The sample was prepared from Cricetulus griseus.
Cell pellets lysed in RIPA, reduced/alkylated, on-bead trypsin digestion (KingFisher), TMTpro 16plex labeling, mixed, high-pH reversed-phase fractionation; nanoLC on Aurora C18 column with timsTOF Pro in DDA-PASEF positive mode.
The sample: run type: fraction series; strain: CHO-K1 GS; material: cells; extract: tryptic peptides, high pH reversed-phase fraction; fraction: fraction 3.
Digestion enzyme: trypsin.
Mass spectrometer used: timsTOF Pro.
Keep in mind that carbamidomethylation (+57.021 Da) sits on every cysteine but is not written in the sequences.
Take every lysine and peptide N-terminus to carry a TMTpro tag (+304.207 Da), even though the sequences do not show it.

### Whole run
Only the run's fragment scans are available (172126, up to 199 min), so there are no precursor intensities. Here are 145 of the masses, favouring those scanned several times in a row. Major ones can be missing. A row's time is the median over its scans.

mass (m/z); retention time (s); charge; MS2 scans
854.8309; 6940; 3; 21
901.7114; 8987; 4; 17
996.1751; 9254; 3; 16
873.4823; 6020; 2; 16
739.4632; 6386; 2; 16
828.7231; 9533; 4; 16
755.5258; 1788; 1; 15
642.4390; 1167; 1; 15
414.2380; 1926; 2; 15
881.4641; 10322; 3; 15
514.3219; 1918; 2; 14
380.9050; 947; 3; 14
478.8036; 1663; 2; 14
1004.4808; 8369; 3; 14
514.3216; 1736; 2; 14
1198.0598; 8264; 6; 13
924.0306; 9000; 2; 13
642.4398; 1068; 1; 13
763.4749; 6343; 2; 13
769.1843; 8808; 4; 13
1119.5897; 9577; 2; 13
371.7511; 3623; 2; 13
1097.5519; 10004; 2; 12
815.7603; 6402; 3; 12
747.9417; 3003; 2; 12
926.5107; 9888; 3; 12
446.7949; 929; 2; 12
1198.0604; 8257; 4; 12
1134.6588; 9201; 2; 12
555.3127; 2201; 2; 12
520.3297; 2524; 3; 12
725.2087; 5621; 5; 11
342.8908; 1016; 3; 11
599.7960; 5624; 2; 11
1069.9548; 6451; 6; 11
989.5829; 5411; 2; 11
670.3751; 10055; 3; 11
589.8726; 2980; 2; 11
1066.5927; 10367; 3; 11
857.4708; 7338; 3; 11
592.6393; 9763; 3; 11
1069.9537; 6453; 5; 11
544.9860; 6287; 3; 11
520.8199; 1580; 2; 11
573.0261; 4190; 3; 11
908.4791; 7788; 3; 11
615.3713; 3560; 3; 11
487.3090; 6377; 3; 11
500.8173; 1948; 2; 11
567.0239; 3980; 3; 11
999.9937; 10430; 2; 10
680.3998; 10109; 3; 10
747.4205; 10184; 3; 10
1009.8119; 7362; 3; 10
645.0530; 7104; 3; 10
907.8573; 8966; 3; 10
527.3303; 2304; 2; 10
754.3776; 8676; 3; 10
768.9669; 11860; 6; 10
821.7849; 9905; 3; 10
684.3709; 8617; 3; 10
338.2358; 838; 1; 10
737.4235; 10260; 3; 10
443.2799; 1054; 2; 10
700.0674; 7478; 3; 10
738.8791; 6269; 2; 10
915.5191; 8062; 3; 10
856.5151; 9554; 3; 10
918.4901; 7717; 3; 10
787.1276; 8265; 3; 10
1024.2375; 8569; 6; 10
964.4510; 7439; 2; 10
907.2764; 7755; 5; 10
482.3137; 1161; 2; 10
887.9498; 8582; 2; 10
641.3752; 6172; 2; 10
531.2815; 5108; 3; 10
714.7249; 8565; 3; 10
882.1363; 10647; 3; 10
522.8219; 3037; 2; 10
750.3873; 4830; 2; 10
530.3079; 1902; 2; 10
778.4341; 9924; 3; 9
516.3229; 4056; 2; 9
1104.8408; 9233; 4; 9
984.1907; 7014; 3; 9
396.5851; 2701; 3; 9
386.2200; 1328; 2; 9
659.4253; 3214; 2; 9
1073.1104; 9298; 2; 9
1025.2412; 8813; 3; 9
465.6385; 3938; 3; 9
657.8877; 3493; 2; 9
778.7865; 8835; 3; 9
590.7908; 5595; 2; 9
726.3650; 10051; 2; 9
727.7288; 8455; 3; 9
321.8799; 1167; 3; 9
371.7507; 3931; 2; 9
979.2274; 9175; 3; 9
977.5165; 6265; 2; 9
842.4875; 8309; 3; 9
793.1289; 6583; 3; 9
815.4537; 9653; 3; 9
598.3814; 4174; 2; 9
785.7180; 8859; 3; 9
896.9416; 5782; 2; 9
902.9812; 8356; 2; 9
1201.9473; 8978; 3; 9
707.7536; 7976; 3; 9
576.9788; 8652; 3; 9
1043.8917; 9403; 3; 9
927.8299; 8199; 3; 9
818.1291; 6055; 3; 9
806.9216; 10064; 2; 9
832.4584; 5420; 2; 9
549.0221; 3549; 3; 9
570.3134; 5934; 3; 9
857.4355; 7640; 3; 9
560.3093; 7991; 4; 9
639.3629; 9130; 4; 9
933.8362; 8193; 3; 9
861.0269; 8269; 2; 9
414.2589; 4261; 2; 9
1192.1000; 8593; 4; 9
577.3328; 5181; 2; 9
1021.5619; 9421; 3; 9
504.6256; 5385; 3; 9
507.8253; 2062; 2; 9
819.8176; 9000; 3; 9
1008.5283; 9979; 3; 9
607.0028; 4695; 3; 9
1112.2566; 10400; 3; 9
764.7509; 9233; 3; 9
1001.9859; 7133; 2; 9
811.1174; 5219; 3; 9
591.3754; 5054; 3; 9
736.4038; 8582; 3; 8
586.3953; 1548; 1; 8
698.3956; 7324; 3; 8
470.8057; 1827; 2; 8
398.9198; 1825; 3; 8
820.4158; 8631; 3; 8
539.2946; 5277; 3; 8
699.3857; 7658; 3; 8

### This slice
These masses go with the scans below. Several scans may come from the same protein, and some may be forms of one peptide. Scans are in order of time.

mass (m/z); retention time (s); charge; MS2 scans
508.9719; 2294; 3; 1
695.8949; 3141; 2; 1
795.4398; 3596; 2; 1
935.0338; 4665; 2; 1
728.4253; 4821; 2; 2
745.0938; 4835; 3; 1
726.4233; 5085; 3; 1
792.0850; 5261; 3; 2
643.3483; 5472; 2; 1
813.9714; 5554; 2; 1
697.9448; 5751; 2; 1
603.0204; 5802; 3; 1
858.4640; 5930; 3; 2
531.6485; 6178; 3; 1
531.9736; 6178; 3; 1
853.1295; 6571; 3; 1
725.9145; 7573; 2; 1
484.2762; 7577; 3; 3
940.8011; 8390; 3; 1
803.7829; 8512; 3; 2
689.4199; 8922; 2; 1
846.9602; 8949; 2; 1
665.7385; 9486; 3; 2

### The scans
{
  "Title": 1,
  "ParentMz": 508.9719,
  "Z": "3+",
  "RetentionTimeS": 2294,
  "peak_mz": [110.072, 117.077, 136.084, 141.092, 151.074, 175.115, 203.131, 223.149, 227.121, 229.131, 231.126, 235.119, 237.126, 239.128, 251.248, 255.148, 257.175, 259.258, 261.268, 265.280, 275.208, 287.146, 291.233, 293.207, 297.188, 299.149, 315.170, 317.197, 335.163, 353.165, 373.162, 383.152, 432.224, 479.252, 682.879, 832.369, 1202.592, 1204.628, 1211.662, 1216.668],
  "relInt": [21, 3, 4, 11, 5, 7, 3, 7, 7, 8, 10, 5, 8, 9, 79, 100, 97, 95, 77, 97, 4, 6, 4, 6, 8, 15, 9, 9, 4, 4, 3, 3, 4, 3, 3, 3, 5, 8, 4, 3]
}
Annotation: none
Putative IDs: no confident match

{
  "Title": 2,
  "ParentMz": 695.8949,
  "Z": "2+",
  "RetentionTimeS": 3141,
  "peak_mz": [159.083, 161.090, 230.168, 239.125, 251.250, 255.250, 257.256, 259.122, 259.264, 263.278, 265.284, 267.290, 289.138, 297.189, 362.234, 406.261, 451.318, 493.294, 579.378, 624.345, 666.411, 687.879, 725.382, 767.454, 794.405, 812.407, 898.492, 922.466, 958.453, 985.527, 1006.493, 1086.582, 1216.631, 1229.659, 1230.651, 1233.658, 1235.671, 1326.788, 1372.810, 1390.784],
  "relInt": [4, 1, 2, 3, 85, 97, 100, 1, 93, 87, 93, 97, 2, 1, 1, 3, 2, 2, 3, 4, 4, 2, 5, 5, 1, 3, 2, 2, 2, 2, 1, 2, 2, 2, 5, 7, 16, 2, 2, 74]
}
Annotation: b1 (406.261) | y1 (451.318) | b2 (493.294) | y2 (579.378) | y3 (666.411) | b4 (725.382) | y4 (767.454) | b5-H2O (794.405) | b5 (812.407) | y5 (898.492) | b6-H2O (922.466) | y6 (985.527) | precursor (1390.784)
Putative IDs:
1. TSMTSQK, 90%

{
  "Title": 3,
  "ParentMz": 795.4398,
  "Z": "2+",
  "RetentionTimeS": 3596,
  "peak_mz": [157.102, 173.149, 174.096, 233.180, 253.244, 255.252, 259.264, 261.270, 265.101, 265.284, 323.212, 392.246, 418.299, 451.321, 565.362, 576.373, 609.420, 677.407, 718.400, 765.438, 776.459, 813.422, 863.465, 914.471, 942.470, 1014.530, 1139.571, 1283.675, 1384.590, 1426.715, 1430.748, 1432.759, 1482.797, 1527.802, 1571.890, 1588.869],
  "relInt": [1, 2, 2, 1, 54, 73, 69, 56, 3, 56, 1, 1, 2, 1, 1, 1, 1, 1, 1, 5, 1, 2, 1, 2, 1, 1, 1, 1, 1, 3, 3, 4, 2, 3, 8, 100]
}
Annotation: b1 (418.299) | y1 (451.321) | b3 (576.373) | b4 (677.407) | y6 (1014.530) | b8 (1139.571)
Putative IDs:
1. LASTSCSQK, 90%

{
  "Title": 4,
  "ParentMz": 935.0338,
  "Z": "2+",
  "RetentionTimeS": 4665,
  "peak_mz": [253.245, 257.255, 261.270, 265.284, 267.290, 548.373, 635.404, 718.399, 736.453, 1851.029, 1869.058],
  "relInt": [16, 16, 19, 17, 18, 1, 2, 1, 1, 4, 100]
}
Annotation: y2 (548.373) | y3 (635.404) | b4 (718.399) | y4 (736.453) | precursor (1869.058)
Putative IDs:
1. VQDASLSQTSPK, 90%

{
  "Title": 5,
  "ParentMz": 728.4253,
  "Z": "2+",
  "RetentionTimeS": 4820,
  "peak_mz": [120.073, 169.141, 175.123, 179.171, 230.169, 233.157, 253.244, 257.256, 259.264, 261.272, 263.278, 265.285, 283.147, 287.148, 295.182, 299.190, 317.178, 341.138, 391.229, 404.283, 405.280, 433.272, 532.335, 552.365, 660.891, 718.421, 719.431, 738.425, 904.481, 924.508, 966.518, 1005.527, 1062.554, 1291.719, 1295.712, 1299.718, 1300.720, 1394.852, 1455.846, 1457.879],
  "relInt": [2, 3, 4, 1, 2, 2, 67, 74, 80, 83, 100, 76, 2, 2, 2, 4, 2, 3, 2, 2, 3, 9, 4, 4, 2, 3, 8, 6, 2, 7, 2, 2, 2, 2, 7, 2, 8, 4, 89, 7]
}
Annotation: a1 (405.280) | b1 (433.272) | b2 (532.335) | y2 (552.365) | b3 (718.421) | y4 (738.425) | b5 (904.481) | y5 (924.508) | b6 (1005.527) | precursor (1455.846)
Putative IDs:
1. QVWGETK, 90%

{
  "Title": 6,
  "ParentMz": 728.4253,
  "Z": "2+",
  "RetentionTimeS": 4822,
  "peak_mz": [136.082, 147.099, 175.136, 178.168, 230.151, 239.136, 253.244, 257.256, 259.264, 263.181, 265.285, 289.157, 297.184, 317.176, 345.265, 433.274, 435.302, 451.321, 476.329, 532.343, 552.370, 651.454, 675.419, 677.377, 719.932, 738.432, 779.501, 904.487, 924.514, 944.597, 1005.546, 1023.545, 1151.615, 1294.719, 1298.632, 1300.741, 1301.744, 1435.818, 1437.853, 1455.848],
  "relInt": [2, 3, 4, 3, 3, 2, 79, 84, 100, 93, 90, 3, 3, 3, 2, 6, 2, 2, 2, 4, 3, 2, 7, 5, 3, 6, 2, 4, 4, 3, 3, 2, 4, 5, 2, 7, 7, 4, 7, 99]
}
The same precursor as scan 5 and at about the same time. Shared peaks include that scan's b1, b2, b5, y2, y4 and y5.
Annotation: b1 (433.274) | y1 (451.321) | b2 (532.343) | y2 (552.370) | y4 (738.432) | b5 (904.487) | y5 (924.514) | precursor (1455.848)
Putative IDs:
1. QVWGETK, 90%

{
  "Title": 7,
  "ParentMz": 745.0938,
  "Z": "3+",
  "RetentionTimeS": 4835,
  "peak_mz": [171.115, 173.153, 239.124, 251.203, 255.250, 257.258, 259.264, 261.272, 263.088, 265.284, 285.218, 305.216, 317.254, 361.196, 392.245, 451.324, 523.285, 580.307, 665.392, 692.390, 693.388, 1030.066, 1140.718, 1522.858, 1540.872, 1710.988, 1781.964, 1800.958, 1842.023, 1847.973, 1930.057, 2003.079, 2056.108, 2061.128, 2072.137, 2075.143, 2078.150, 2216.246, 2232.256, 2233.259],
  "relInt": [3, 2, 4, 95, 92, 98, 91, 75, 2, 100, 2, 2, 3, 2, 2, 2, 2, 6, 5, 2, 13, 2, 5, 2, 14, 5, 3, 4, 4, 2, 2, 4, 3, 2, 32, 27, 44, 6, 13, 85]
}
Annotation: intact tag (305.216) | b1 (392.245) | b2 (523.285) | b3 (580.307) | a4 (665.392) | b4 (693.388) | y4 (1140.718) | y8-H2O (1522.858) | y8 (1540.872) | y10 (1710.988) | y11 (1842.023) | precursor (2233.259)
Putative IDs:
1. SMGLPTSDEQKK, 90%

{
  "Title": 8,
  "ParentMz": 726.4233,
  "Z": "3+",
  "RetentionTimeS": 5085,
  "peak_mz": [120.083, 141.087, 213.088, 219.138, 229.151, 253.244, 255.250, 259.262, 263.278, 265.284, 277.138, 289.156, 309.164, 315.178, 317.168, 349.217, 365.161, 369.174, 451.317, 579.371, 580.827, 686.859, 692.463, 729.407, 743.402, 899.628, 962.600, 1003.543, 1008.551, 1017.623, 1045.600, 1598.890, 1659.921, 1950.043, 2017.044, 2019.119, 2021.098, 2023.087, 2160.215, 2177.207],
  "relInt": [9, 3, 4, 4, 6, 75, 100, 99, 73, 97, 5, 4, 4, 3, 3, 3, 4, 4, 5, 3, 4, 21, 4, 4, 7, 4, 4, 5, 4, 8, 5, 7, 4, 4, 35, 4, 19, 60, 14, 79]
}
Annotation: y1 (451.317) | y2 (579.371) | b7++ (580.827) | b9++ (686.859) | y3 (692.463) | y10-H2O++ (729.407) | b10++ (743.402) | y6 (1017.623) | b11 (1598.890)
Putative IDs:
1. RLQENQSPDLLQK, 90%

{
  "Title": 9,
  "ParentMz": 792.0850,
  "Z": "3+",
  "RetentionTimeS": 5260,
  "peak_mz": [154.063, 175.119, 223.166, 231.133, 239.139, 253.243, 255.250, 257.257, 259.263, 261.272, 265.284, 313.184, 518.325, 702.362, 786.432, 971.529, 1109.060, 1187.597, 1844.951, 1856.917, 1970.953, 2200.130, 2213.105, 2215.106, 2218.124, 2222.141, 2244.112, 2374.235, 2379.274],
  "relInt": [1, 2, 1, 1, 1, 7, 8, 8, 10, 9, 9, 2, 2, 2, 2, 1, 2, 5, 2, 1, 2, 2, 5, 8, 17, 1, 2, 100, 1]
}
Annotation: y1 (175.119) | b2 (518.325) | b10++ (702.362) | y10 (971.529) | y12 (1187.597) | b15 (1844.951) | y18 (1856.917) | y19 (1970.953) | b19 (2200.130) | precursor (2374.235)
Putative IDs:
1. VNPFRPGDSEPSSVAVGAQR, 90%

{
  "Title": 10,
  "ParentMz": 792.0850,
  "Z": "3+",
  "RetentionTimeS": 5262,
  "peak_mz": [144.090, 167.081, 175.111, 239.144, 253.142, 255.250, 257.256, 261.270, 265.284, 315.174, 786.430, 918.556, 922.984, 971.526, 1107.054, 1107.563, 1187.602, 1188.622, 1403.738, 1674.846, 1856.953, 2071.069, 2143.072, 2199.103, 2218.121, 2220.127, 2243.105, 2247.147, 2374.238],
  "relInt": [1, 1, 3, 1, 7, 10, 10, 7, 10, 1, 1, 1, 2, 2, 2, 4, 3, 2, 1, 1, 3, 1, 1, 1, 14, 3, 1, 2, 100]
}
Same precursor as scan 9 and at about the same time. Shared peaks include scan 9's y10, y12 and y18.
Annotation: precursor-NH3+++ (786.430) | b5 (918.556) | b15++ (922.984) | y10 (971.526) | y12 (1187.602) | b10 (1403.738) | b13 (1674.846) | y18 (1856.953)
Putative IDs:
1. VNPFRPGDSEPSSVAVGAQR, 90%

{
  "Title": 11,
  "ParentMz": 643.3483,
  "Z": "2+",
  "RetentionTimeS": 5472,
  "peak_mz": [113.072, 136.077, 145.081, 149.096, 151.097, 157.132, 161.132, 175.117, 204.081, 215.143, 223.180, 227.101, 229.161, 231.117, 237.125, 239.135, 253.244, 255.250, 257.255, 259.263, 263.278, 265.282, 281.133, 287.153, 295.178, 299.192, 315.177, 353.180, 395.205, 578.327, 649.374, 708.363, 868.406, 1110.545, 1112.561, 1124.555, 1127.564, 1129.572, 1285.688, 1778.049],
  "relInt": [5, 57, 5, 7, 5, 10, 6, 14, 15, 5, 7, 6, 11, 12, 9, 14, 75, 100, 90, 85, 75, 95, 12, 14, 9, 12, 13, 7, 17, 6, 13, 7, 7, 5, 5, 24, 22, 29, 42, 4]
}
Annotation: imm. Y (136.077) | y1 (175.117) | y3 (395.205) | b2 (578.327) | b3 (649.374) | y6 (708.363) | y7 (868.406) | precursor (1285.688)
Putative IDs:
1. ICALEGYR, 90%

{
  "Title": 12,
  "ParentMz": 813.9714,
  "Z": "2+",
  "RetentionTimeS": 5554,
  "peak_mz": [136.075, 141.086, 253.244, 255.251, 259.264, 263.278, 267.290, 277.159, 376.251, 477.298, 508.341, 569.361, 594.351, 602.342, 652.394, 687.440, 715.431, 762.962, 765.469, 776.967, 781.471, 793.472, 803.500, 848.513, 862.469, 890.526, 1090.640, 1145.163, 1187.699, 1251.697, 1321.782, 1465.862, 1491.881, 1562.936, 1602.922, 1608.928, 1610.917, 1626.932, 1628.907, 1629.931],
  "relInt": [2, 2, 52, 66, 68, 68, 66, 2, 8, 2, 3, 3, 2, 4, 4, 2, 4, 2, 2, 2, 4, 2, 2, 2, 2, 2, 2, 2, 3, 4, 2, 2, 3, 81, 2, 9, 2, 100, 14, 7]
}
Annotation: b1 (376.251) | b3 (602.342) | y3 (652.394) | a4 (687.440) | b4 (715.431) | y4 (765.469) | y5-CH4SO (848.513) | b5 (862.469) | y7-CH4SO (1090.640) | y8-CH4SO (1187.699) | y8 (1251.697) | precursor (1626.932)
Putative IDs:
1. APEIM[Oxidation]LNSK, 90%

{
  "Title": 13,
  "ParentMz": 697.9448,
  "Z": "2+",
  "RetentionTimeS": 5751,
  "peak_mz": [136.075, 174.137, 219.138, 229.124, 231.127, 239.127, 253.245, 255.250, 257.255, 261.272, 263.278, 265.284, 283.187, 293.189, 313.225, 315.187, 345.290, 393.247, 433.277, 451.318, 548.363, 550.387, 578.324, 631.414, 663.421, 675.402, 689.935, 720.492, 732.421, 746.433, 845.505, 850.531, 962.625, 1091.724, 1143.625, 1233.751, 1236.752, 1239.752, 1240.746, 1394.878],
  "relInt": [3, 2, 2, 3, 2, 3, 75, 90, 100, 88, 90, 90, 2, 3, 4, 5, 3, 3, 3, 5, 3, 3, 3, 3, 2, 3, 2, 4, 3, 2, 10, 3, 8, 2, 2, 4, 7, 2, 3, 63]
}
Annotation: b1 (433.277) | y1 (451.318) | y2 (550.387) | b3 (675.402) | y4 (720.492) | b4 (732.421) | b5 (845.505) | y6 (962.625) | precursor (1394.878)
Putative IDs:
1. QIEGLVK, 90%

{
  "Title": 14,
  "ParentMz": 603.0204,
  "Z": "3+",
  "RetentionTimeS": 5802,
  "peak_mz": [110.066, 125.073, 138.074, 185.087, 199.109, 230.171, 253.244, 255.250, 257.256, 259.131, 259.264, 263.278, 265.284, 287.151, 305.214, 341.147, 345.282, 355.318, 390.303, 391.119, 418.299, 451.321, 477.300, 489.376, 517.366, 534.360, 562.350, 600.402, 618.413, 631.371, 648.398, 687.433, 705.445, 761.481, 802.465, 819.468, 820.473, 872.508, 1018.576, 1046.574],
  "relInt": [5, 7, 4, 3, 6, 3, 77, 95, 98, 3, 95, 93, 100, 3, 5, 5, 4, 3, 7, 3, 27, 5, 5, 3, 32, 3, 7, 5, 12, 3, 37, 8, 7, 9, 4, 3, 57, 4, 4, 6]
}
Annotation: intact tag (305.214) | a1 (390.303) | b1 (418.299) | y1 (451.321) | a2 (489.376) | b2 (517.366) | y2 (534.360) | b3-H2O (600.402) | b3 (618.413) | y3-NH3 (631.371) | y3 (648.398) | b4-H2O (687.433) | b4 (705.445) | y4 (761.481) | b5-H2O (802.465) | b5 (820.473) | y5-H2O (872.508) | a7 (1018.576) | b7 (1046.574)
Putative IDs:
1. LVTSDPEINT[Dehydrated]K, 90%

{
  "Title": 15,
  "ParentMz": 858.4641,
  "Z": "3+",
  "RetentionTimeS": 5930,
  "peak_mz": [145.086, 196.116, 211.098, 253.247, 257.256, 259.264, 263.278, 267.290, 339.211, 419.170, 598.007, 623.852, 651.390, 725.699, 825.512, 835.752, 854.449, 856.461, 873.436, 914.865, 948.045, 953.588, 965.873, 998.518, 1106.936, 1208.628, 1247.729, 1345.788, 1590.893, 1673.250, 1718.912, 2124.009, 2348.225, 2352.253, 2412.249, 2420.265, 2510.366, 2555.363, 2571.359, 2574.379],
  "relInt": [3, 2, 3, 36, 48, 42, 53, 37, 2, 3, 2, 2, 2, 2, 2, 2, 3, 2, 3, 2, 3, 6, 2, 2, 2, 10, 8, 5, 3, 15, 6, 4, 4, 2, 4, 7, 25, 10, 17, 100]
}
Annotation: y3 (651.390) | b3 (953.588) | b5 (1247.729) | b10 (1718.912)
Putative IDs:
1. KTDFFVGGEEGM[Oxidation]AEK, 90%

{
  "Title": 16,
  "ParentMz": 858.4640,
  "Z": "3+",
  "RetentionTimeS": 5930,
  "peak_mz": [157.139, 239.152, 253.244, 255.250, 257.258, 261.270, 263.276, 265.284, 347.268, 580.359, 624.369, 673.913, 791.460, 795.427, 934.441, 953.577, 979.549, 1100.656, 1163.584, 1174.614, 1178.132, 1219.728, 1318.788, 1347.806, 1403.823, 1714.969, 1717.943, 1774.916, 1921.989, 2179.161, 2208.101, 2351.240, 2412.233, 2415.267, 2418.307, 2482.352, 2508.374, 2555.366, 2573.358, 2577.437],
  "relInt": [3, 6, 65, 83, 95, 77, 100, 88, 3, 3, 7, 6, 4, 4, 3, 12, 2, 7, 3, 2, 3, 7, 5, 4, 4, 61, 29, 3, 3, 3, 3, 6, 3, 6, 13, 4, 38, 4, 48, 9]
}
Annotation: y2 (580.359) | b5++ (624.369) | b6++ (673.913) | y5-CH4SO (791.460) | b3 (953.577) | b4 (1100.656) | y9-CH4SO (1163.584) | b7 (1403.823) | precursor (2573.358)
Putative IDs:
1. KTDFFVGGEEGM[Oxidation]AEK, 90%

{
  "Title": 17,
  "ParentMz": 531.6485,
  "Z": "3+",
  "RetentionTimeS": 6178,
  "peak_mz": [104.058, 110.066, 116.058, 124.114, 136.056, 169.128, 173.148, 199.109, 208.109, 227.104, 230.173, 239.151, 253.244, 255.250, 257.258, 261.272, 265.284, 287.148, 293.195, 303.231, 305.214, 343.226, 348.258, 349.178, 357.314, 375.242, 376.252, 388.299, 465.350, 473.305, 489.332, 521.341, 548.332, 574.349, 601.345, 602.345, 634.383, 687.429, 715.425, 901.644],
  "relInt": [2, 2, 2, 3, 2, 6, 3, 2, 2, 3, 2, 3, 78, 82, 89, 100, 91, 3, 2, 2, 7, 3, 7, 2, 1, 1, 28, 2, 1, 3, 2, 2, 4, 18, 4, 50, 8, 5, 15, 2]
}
Relative to scan 12, the neutral mass is about 34.00 Da lighter. The peaks in common include that scan's b1, b3 and b4.
Annotation: intact tag (305.214) | a1 (348.258) | b1 (376.252) | b2 (473.305) | a3 (574.349) | b3 (602.345) | y3 (634.383) | b4 (715.425)
Putative IDs:
1. APEIMLNS[Dehydrated]K, 85%

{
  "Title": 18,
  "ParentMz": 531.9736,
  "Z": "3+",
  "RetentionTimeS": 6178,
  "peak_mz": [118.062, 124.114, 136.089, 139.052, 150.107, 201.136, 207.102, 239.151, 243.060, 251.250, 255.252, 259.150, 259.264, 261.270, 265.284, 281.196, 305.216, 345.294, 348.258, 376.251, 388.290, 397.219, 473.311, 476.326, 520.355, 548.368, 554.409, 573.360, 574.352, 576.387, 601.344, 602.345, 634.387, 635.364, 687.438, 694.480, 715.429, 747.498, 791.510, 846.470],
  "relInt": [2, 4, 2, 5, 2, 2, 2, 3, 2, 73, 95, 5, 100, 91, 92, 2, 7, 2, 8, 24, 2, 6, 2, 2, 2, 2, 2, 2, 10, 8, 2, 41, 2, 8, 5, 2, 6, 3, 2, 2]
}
Against scan 17, the neutral mass is about 0.98 Da heavier. Recurring here: scan 17's b1, b3 and b4. Shifted by that mass: scan 17's y3 to 635.364.
Annotation: intact tag (305.216) | a1 (348.258) | b1 (376.251) | a3 (574.352) | b3 (602.345) | y3 (635.364) | a4 (687.438) | b4 (715.429) | b5 (846.470)
Putative IDs:
1. APEIMLN[Ammonia-loss]SK, 60%

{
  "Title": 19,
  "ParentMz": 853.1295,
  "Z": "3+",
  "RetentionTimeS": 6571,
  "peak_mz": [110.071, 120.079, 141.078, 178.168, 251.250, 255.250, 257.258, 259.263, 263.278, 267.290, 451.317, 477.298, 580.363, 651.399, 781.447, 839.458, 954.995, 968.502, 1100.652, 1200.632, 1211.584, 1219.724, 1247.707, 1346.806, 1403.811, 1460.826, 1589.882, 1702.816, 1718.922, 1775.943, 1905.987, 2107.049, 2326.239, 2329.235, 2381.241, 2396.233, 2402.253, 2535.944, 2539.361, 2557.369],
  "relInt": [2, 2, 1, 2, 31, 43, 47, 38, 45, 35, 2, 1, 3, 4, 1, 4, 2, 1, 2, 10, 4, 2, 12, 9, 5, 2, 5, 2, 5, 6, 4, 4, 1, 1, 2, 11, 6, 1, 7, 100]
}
Compared with scan 16, this peptide measures about 16.00 Da lighter. Shared peaks include scan 16's b4, b7 and y2.
Annotation: imm. F (120.079) | y1 (451.317) | b3++ (477.298) | y2 (580.363) | y3 (651.399) | y5 (839.458) | y6 (968.502) | b4 (1100.652) | y9 (1211.584) | a5 (1219.724) | b5 (1247.707) | b6 (1346.806) | b7 (1403.811) | b8 (1460.826) | b9 (1589.882) | y13-NH3 (1702.816) | b10 (1718.922) | b11 (1775.943) | b14 (2107.049) | precursor (2557.369)
Putative IDs:
1. KTDFFVGGEEGMAEK, 99%

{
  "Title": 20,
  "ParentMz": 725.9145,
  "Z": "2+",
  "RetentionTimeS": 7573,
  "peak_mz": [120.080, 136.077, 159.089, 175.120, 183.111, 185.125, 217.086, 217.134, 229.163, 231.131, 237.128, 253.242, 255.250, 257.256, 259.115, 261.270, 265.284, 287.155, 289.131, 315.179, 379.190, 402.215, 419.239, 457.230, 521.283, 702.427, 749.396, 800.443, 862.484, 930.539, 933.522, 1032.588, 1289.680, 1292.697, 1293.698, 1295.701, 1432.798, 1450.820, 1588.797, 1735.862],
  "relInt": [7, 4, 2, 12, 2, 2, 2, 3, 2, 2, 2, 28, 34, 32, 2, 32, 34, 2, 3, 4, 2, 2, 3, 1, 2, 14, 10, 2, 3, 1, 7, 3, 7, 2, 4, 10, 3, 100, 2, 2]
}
Annotation: imm. F (120.080) | y1 (175.120) | y3-NH3 (402.215) | y3 (419.239) | b2 (521.283) | y6 (702.427) | b4 (749.396) | b5 (862.484) | y8 (930.539) | b6 (933.522) | b7 (1032.588) | precursor (1450.820)
Putative IDs:
1. SELDLAVPFR, 99%

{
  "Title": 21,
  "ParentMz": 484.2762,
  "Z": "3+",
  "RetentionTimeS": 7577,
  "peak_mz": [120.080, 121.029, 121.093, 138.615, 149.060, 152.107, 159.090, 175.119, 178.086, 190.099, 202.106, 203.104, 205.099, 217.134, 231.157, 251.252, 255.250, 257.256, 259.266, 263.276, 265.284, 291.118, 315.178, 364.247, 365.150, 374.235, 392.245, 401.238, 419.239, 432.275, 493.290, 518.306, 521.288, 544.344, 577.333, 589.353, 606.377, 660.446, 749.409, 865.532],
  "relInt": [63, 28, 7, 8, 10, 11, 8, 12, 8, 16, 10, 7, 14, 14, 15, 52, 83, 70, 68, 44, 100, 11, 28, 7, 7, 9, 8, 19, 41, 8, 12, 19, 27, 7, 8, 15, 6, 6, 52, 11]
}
Same neutral mass as scan 20, at another charge and at about the same time. Shared peaks include that scan's b2, b4, y1 and y3.
Annotation: imm. F (120.080) | y1 (175.119) | a1 (364.247) | b1 (392.245) | y3 (419.239) | a2 (493.290) | y4 (518.306) | b2 (521.288) | y5 (589.353) | a3 (606.377) | b4 (749.409)
Putative IDs:
1. SELDLAVPFR, 99%

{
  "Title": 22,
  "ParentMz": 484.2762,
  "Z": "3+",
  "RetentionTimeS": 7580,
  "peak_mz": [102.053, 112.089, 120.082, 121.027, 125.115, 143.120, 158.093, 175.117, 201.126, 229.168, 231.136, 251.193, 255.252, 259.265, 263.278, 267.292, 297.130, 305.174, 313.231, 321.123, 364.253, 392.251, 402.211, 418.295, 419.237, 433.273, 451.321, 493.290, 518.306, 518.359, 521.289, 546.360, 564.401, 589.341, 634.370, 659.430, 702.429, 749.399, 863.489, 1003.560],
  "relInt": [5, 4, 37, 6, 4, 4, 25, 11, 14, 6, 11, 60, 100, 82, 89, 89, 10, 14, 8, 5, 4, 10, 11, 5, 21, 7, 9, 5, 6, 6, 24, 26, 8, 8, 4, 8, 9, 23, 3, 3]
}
The same precursor as scan 21 and at about the same time. The peaks in common include scan 21's b1, b2, b4, y1, y3, y4 and y5.
Annotation: imm. E (102.053) | imm. F (120.082) | y1-NH3 (158.093) | y1 (175.117) | a1 (364.253) | b1 (392.251) | y3-NH3 (402.211) | y3 (419.237) | a2 (493.290) | y4 (518.306) | b2 (521.289) | y5 (589.341) | b3 (634.370) | y6 (702.429) | b4 (749.399)
Putative IDs:
1. SELDLAVPFR, 99%

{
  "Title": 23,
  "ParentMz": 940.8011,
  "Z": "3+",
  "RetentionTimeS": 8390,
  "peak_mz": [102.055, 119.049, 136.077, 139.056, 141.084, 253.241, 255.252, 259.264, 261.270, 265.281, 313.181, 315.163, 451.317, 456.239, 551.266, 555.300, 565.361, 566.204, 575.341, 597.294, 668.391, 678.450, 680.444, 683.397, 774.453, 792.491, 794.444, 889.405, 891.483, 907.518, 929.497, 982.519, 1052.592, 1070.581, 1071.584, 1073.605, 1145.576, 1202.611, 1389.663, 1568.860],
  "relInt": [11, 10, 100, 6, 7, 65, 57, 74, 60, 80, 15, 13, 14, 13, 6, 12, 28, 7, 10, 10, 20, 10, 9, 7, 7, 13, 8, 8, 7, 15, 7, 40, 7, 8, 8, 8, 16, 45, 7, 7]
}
Annotation: imm. E (102.055) | imm. Y (136.077) | y1 (451.317) | b2 (555.300) | y2 (565.361) | b3 (668.391) | y3 (678.450) | y4 (792.491) | y5 (907.518) | b7 (982.519) | y6 (1070.581) | y6 M+1 (1071.584) | b8 (1145.576) | b9 (1202.611)
Putative IDs:
1. SYIGEGAYGMVCSAYDNLNK, 99%

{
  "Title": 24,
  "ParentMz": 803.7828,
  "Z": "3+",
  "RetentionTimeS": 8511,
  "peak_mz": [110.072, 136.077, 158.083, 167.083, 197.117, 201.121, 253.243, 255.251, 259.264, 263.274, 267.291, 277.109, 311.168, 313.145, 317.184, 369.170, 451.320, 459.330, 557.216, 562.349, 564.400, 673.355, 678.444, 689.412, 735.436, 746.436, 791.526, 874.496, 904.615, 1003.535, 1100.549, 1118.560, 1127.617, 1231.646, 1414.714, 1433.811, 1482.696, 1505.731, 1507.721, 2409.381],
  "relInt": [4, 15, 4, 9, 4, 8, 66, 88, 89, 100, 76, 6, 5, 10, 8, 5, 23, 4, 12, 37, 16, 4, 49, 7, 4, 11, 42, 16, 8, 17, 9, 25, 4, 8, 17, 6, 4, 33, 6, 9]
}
Annotation: y1 (451.320) | int(PSQED) (557.216) | b3 (562.349) | y2 (564.400) | y3 (678.444) | b5 (746.436) | y4 (791.526) | b6 (874.496) | y5 (904.615) | b7 (1003.535) | b8-H2O (1100.549) | b8 (1118.560) | b9 (1231.646) | b11 (1505.731)
Putative IDs:
1. LGSPSQEDLNCIINLK, 99%

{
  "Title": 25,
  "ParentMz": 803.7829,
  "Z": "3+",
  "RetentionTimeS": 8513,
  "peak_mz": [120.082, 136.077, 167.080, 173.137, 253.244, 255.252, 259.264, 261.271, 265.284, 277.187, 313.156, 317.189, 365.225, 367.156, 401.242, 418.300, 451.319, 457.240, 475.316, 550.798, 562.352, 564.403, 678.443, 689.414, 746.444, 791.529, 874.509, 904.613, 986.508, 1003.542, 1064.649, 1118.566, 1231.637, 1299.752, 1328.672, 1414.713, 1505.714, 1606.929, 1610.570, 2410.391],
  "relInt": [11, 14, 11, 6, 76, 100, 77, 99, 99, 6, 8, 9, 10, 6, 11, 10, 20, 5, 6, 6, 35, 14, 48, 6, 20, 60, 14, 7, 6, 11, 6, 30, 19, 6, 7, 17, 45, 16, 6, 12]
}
Same precursor as scan 24 and at about the same time. Recurring here: scan 24's b8, b9, b11, y1, y2, y3, y4 and y5.
Annotation: b1 (418.300) | y1 (451.319) | b2 (475.316) | b3 (562.352) | y2 (564.403) | y3 (678.443) | b5 (746.444) | y4 (791.529) | b6 (874.509) | y5 (904.613) | b7-NH3 (986.508) | b7 (1003.542) | y6 (1064.649) | b8 (1118.566) | b9 (1231.637) | b10-NH3 (1328.672) | b11 (1505.714)
Putative IDs:
1. LGSPSQEDLNCIINLK, 99%

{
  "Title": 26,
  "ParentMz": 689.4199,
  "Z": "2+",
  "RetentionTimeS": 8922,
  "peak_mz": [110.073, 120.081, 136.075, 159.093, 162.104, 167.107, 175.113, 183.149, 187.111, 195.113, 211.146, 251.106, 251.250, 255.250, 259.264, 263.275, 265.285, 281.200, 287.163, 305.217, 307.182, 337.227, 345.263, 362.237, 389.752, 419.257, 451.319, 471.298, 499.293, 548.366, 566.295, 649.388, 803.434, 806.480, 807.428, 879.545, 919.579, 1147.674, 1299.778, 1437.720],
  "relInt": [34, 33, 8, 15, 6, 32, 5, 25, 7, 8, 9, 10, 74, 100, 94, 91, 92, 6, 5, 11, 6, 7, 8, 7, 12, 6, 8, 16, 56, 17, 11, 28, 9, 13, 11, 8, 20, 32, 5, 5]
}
Annotation: none
Putative IDs: none found

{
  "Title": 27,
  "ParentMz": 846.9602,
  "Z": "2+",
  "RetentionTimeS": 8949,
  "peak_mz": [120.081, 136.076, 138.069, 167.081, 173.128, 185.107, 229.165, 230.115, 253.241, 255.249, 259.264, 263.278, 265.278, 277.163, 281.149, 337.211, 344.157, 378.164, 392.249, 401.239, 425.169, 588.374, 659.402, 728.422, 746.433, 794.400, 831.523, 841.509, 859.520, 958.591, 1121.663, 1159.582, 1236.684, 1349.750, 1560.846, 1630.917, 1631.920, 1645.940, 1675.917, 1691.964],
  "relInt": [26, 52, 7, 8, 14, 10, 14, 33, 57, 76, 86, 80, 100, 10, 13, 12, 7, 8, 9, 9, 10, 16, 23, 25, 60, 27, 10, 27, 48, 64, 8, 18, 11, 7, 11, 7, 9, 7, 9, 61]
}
Annotation: imm. Y (136.076) | y2 (230.115) | y3 (344.157) | int(VYD) (378.164) | b1 (392.249) | b3 (588.374) | b4 (659.402) | b5-H2O (728.422) | b5 (746.433) | a6 (831.523) | b6-H2O (841.509) | b6 (859.520) | b7 (958.591) | b8 (1121.663) | b9 (1236.684) | b10 (1349.750) | b12 (1560.846)
Putative IDs:
1. SPVASIVYDLNPN, 99%

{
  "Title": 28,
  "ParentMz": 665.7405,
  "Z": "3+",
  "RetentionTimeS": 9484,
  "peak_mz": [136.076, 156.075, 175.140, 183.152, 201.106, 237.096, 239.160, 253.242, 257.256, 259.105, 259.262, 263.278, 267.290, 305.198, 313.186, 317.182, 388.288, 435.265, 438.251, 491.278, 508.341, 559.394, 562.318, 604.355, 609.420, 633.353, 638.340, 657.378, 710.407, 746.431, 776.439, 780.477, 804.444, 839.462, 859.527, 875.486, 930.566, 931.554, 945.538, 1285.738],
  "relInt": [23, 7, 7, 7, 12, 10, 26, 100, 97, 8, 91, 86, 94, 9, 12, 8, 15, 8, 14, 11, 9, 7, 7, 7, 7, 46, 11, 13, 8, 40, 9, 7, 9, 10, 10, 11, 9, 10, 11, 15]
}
Annotation: b2 (562.318) | b3 (633.353) | b4 (746.431) | y4 (780.477) | b5 (859.527) | b6 (930.566)
Putative IDs:
1. EQAILALTATLDK, 90%

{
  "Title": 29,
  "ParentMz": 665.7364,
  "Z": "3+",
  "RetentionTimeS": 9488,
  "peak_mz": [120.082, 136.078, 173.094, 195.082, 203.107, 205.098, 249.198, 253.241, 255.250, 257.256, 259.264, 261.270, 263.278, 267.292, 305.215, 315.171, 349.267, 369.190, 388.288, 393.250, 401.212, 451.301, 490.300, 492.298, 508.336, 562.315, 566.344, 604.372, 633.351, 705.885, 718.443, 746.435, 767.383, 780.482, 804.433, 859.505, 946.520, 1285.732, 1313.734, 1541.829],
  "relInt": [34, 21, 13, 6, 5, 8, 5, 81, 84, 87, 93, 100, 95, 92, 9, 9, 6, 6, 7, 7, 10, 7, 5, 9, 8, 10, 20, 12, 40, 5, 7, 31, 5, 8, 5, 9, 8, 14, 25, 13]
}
The same precursor as scan 28 and at about the same time. Shared peaks include scan 28's b2, b3, b4 and y4.
Annotation: intact tag (305.215) | b2 (562.315) | y2 (566.344) | b3 (633.351) | a4 (718.443) | b4 (746.435) | y4 (780.482)
Putative IDs:
1. EQAILALTATLDK, 90%

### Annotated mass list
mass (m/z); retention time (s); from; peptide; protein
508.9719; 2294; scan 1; unknown; -
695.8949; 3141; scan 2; TSMTSQK; Tacc1
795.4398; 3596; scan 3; LASTSCSQK; Tacc1
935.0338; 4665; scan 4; VQDASLSQTSPK; Tacc1
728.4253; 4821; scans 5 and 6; QVWGETK; Os9
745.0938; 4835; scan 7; SMGLPTSDEQKK; Nudc
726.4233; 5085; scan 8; RLQENQSPDLLQK; Os9
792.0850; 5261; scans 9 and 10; VNPFRPGDSEPSSVAVGAQR; Zyx
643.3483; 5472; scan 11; ICALEGYR; Nars1
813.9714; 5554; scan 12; APEIM[Oxidation]LNSK; Mapk1
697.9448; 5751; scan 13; QIEGLVK; Os9
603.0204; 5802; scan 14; LVTSDPEINT[Dehydrated]K; Nudc
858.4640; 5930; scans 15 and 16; KTDFFVGGEEGM[Oxidation]AEK; Nudc
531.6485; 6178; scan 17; APEIMLNS[Dehydrated]K; Mapk1
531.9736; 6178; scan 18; APEIMLN[Ammonia-loss]SK (uncertain); Mapk1, if the peptide is right
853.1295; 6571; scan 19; KTDFFVGGEEGMAEK; Nudc
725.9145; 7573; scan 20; SELDLAVPFR; Nudc
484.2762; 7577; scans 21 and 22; SELDLAVPFR; Nudc
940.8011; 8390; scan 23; SYIGEGAYGMVCSAYDNLNK; Mapk1
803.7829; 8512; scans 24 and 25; LGSPSQEDLNCIINLK; Mapk1
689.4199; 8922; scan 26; unknown; -
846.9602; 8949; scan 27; SPVASIVYDLNPN; Nars1
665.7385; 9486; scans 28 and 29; EQAILALTATLDK; Os9

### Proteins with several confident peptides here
- Scans 2, 3 and 4: 3 peptides of Transforming, acidic coiled-coil containing protein 1 (Tacc1, A0A8C2LAP1). These scans cover residues 365-376, 502-510 and 623-629 of its 769 residues.
- Scans 5, 6, 8, 13, 28 and 29: 4 peptides of Endoplasmic reticulum lectin (Os9, A0A9J7H8W3). These scans cover residues 319-325, 545-557, 561-573 and 629-635 of its 725 residues.
- Scans 7, 14, 15, 16, 19, 20, 21 and 22: 4 peptides of Nuclear migration protein nudC (Nudc, A0A061IEW1). These scans cover residues 39-53, 179-188, 257-267 and 298-309 of its 331 residues.
- Scans 11 and 27: 2 peptides of Asparagine--tRNA ligase, cytoplasmic (Nars1, A0A8C2NAQ1). These scans cover residues 128-135 and 379-391 of its 559 residues.
- Scans 12, 17, 23, 24 and 25: 3 peptides of Mitogen-activated protein kinase (Mapk1, A0A8C2QMB3). These scans cover residues 27-46, 193-201 and 242-257 of its 358 residues. Scan 18 may belong here too.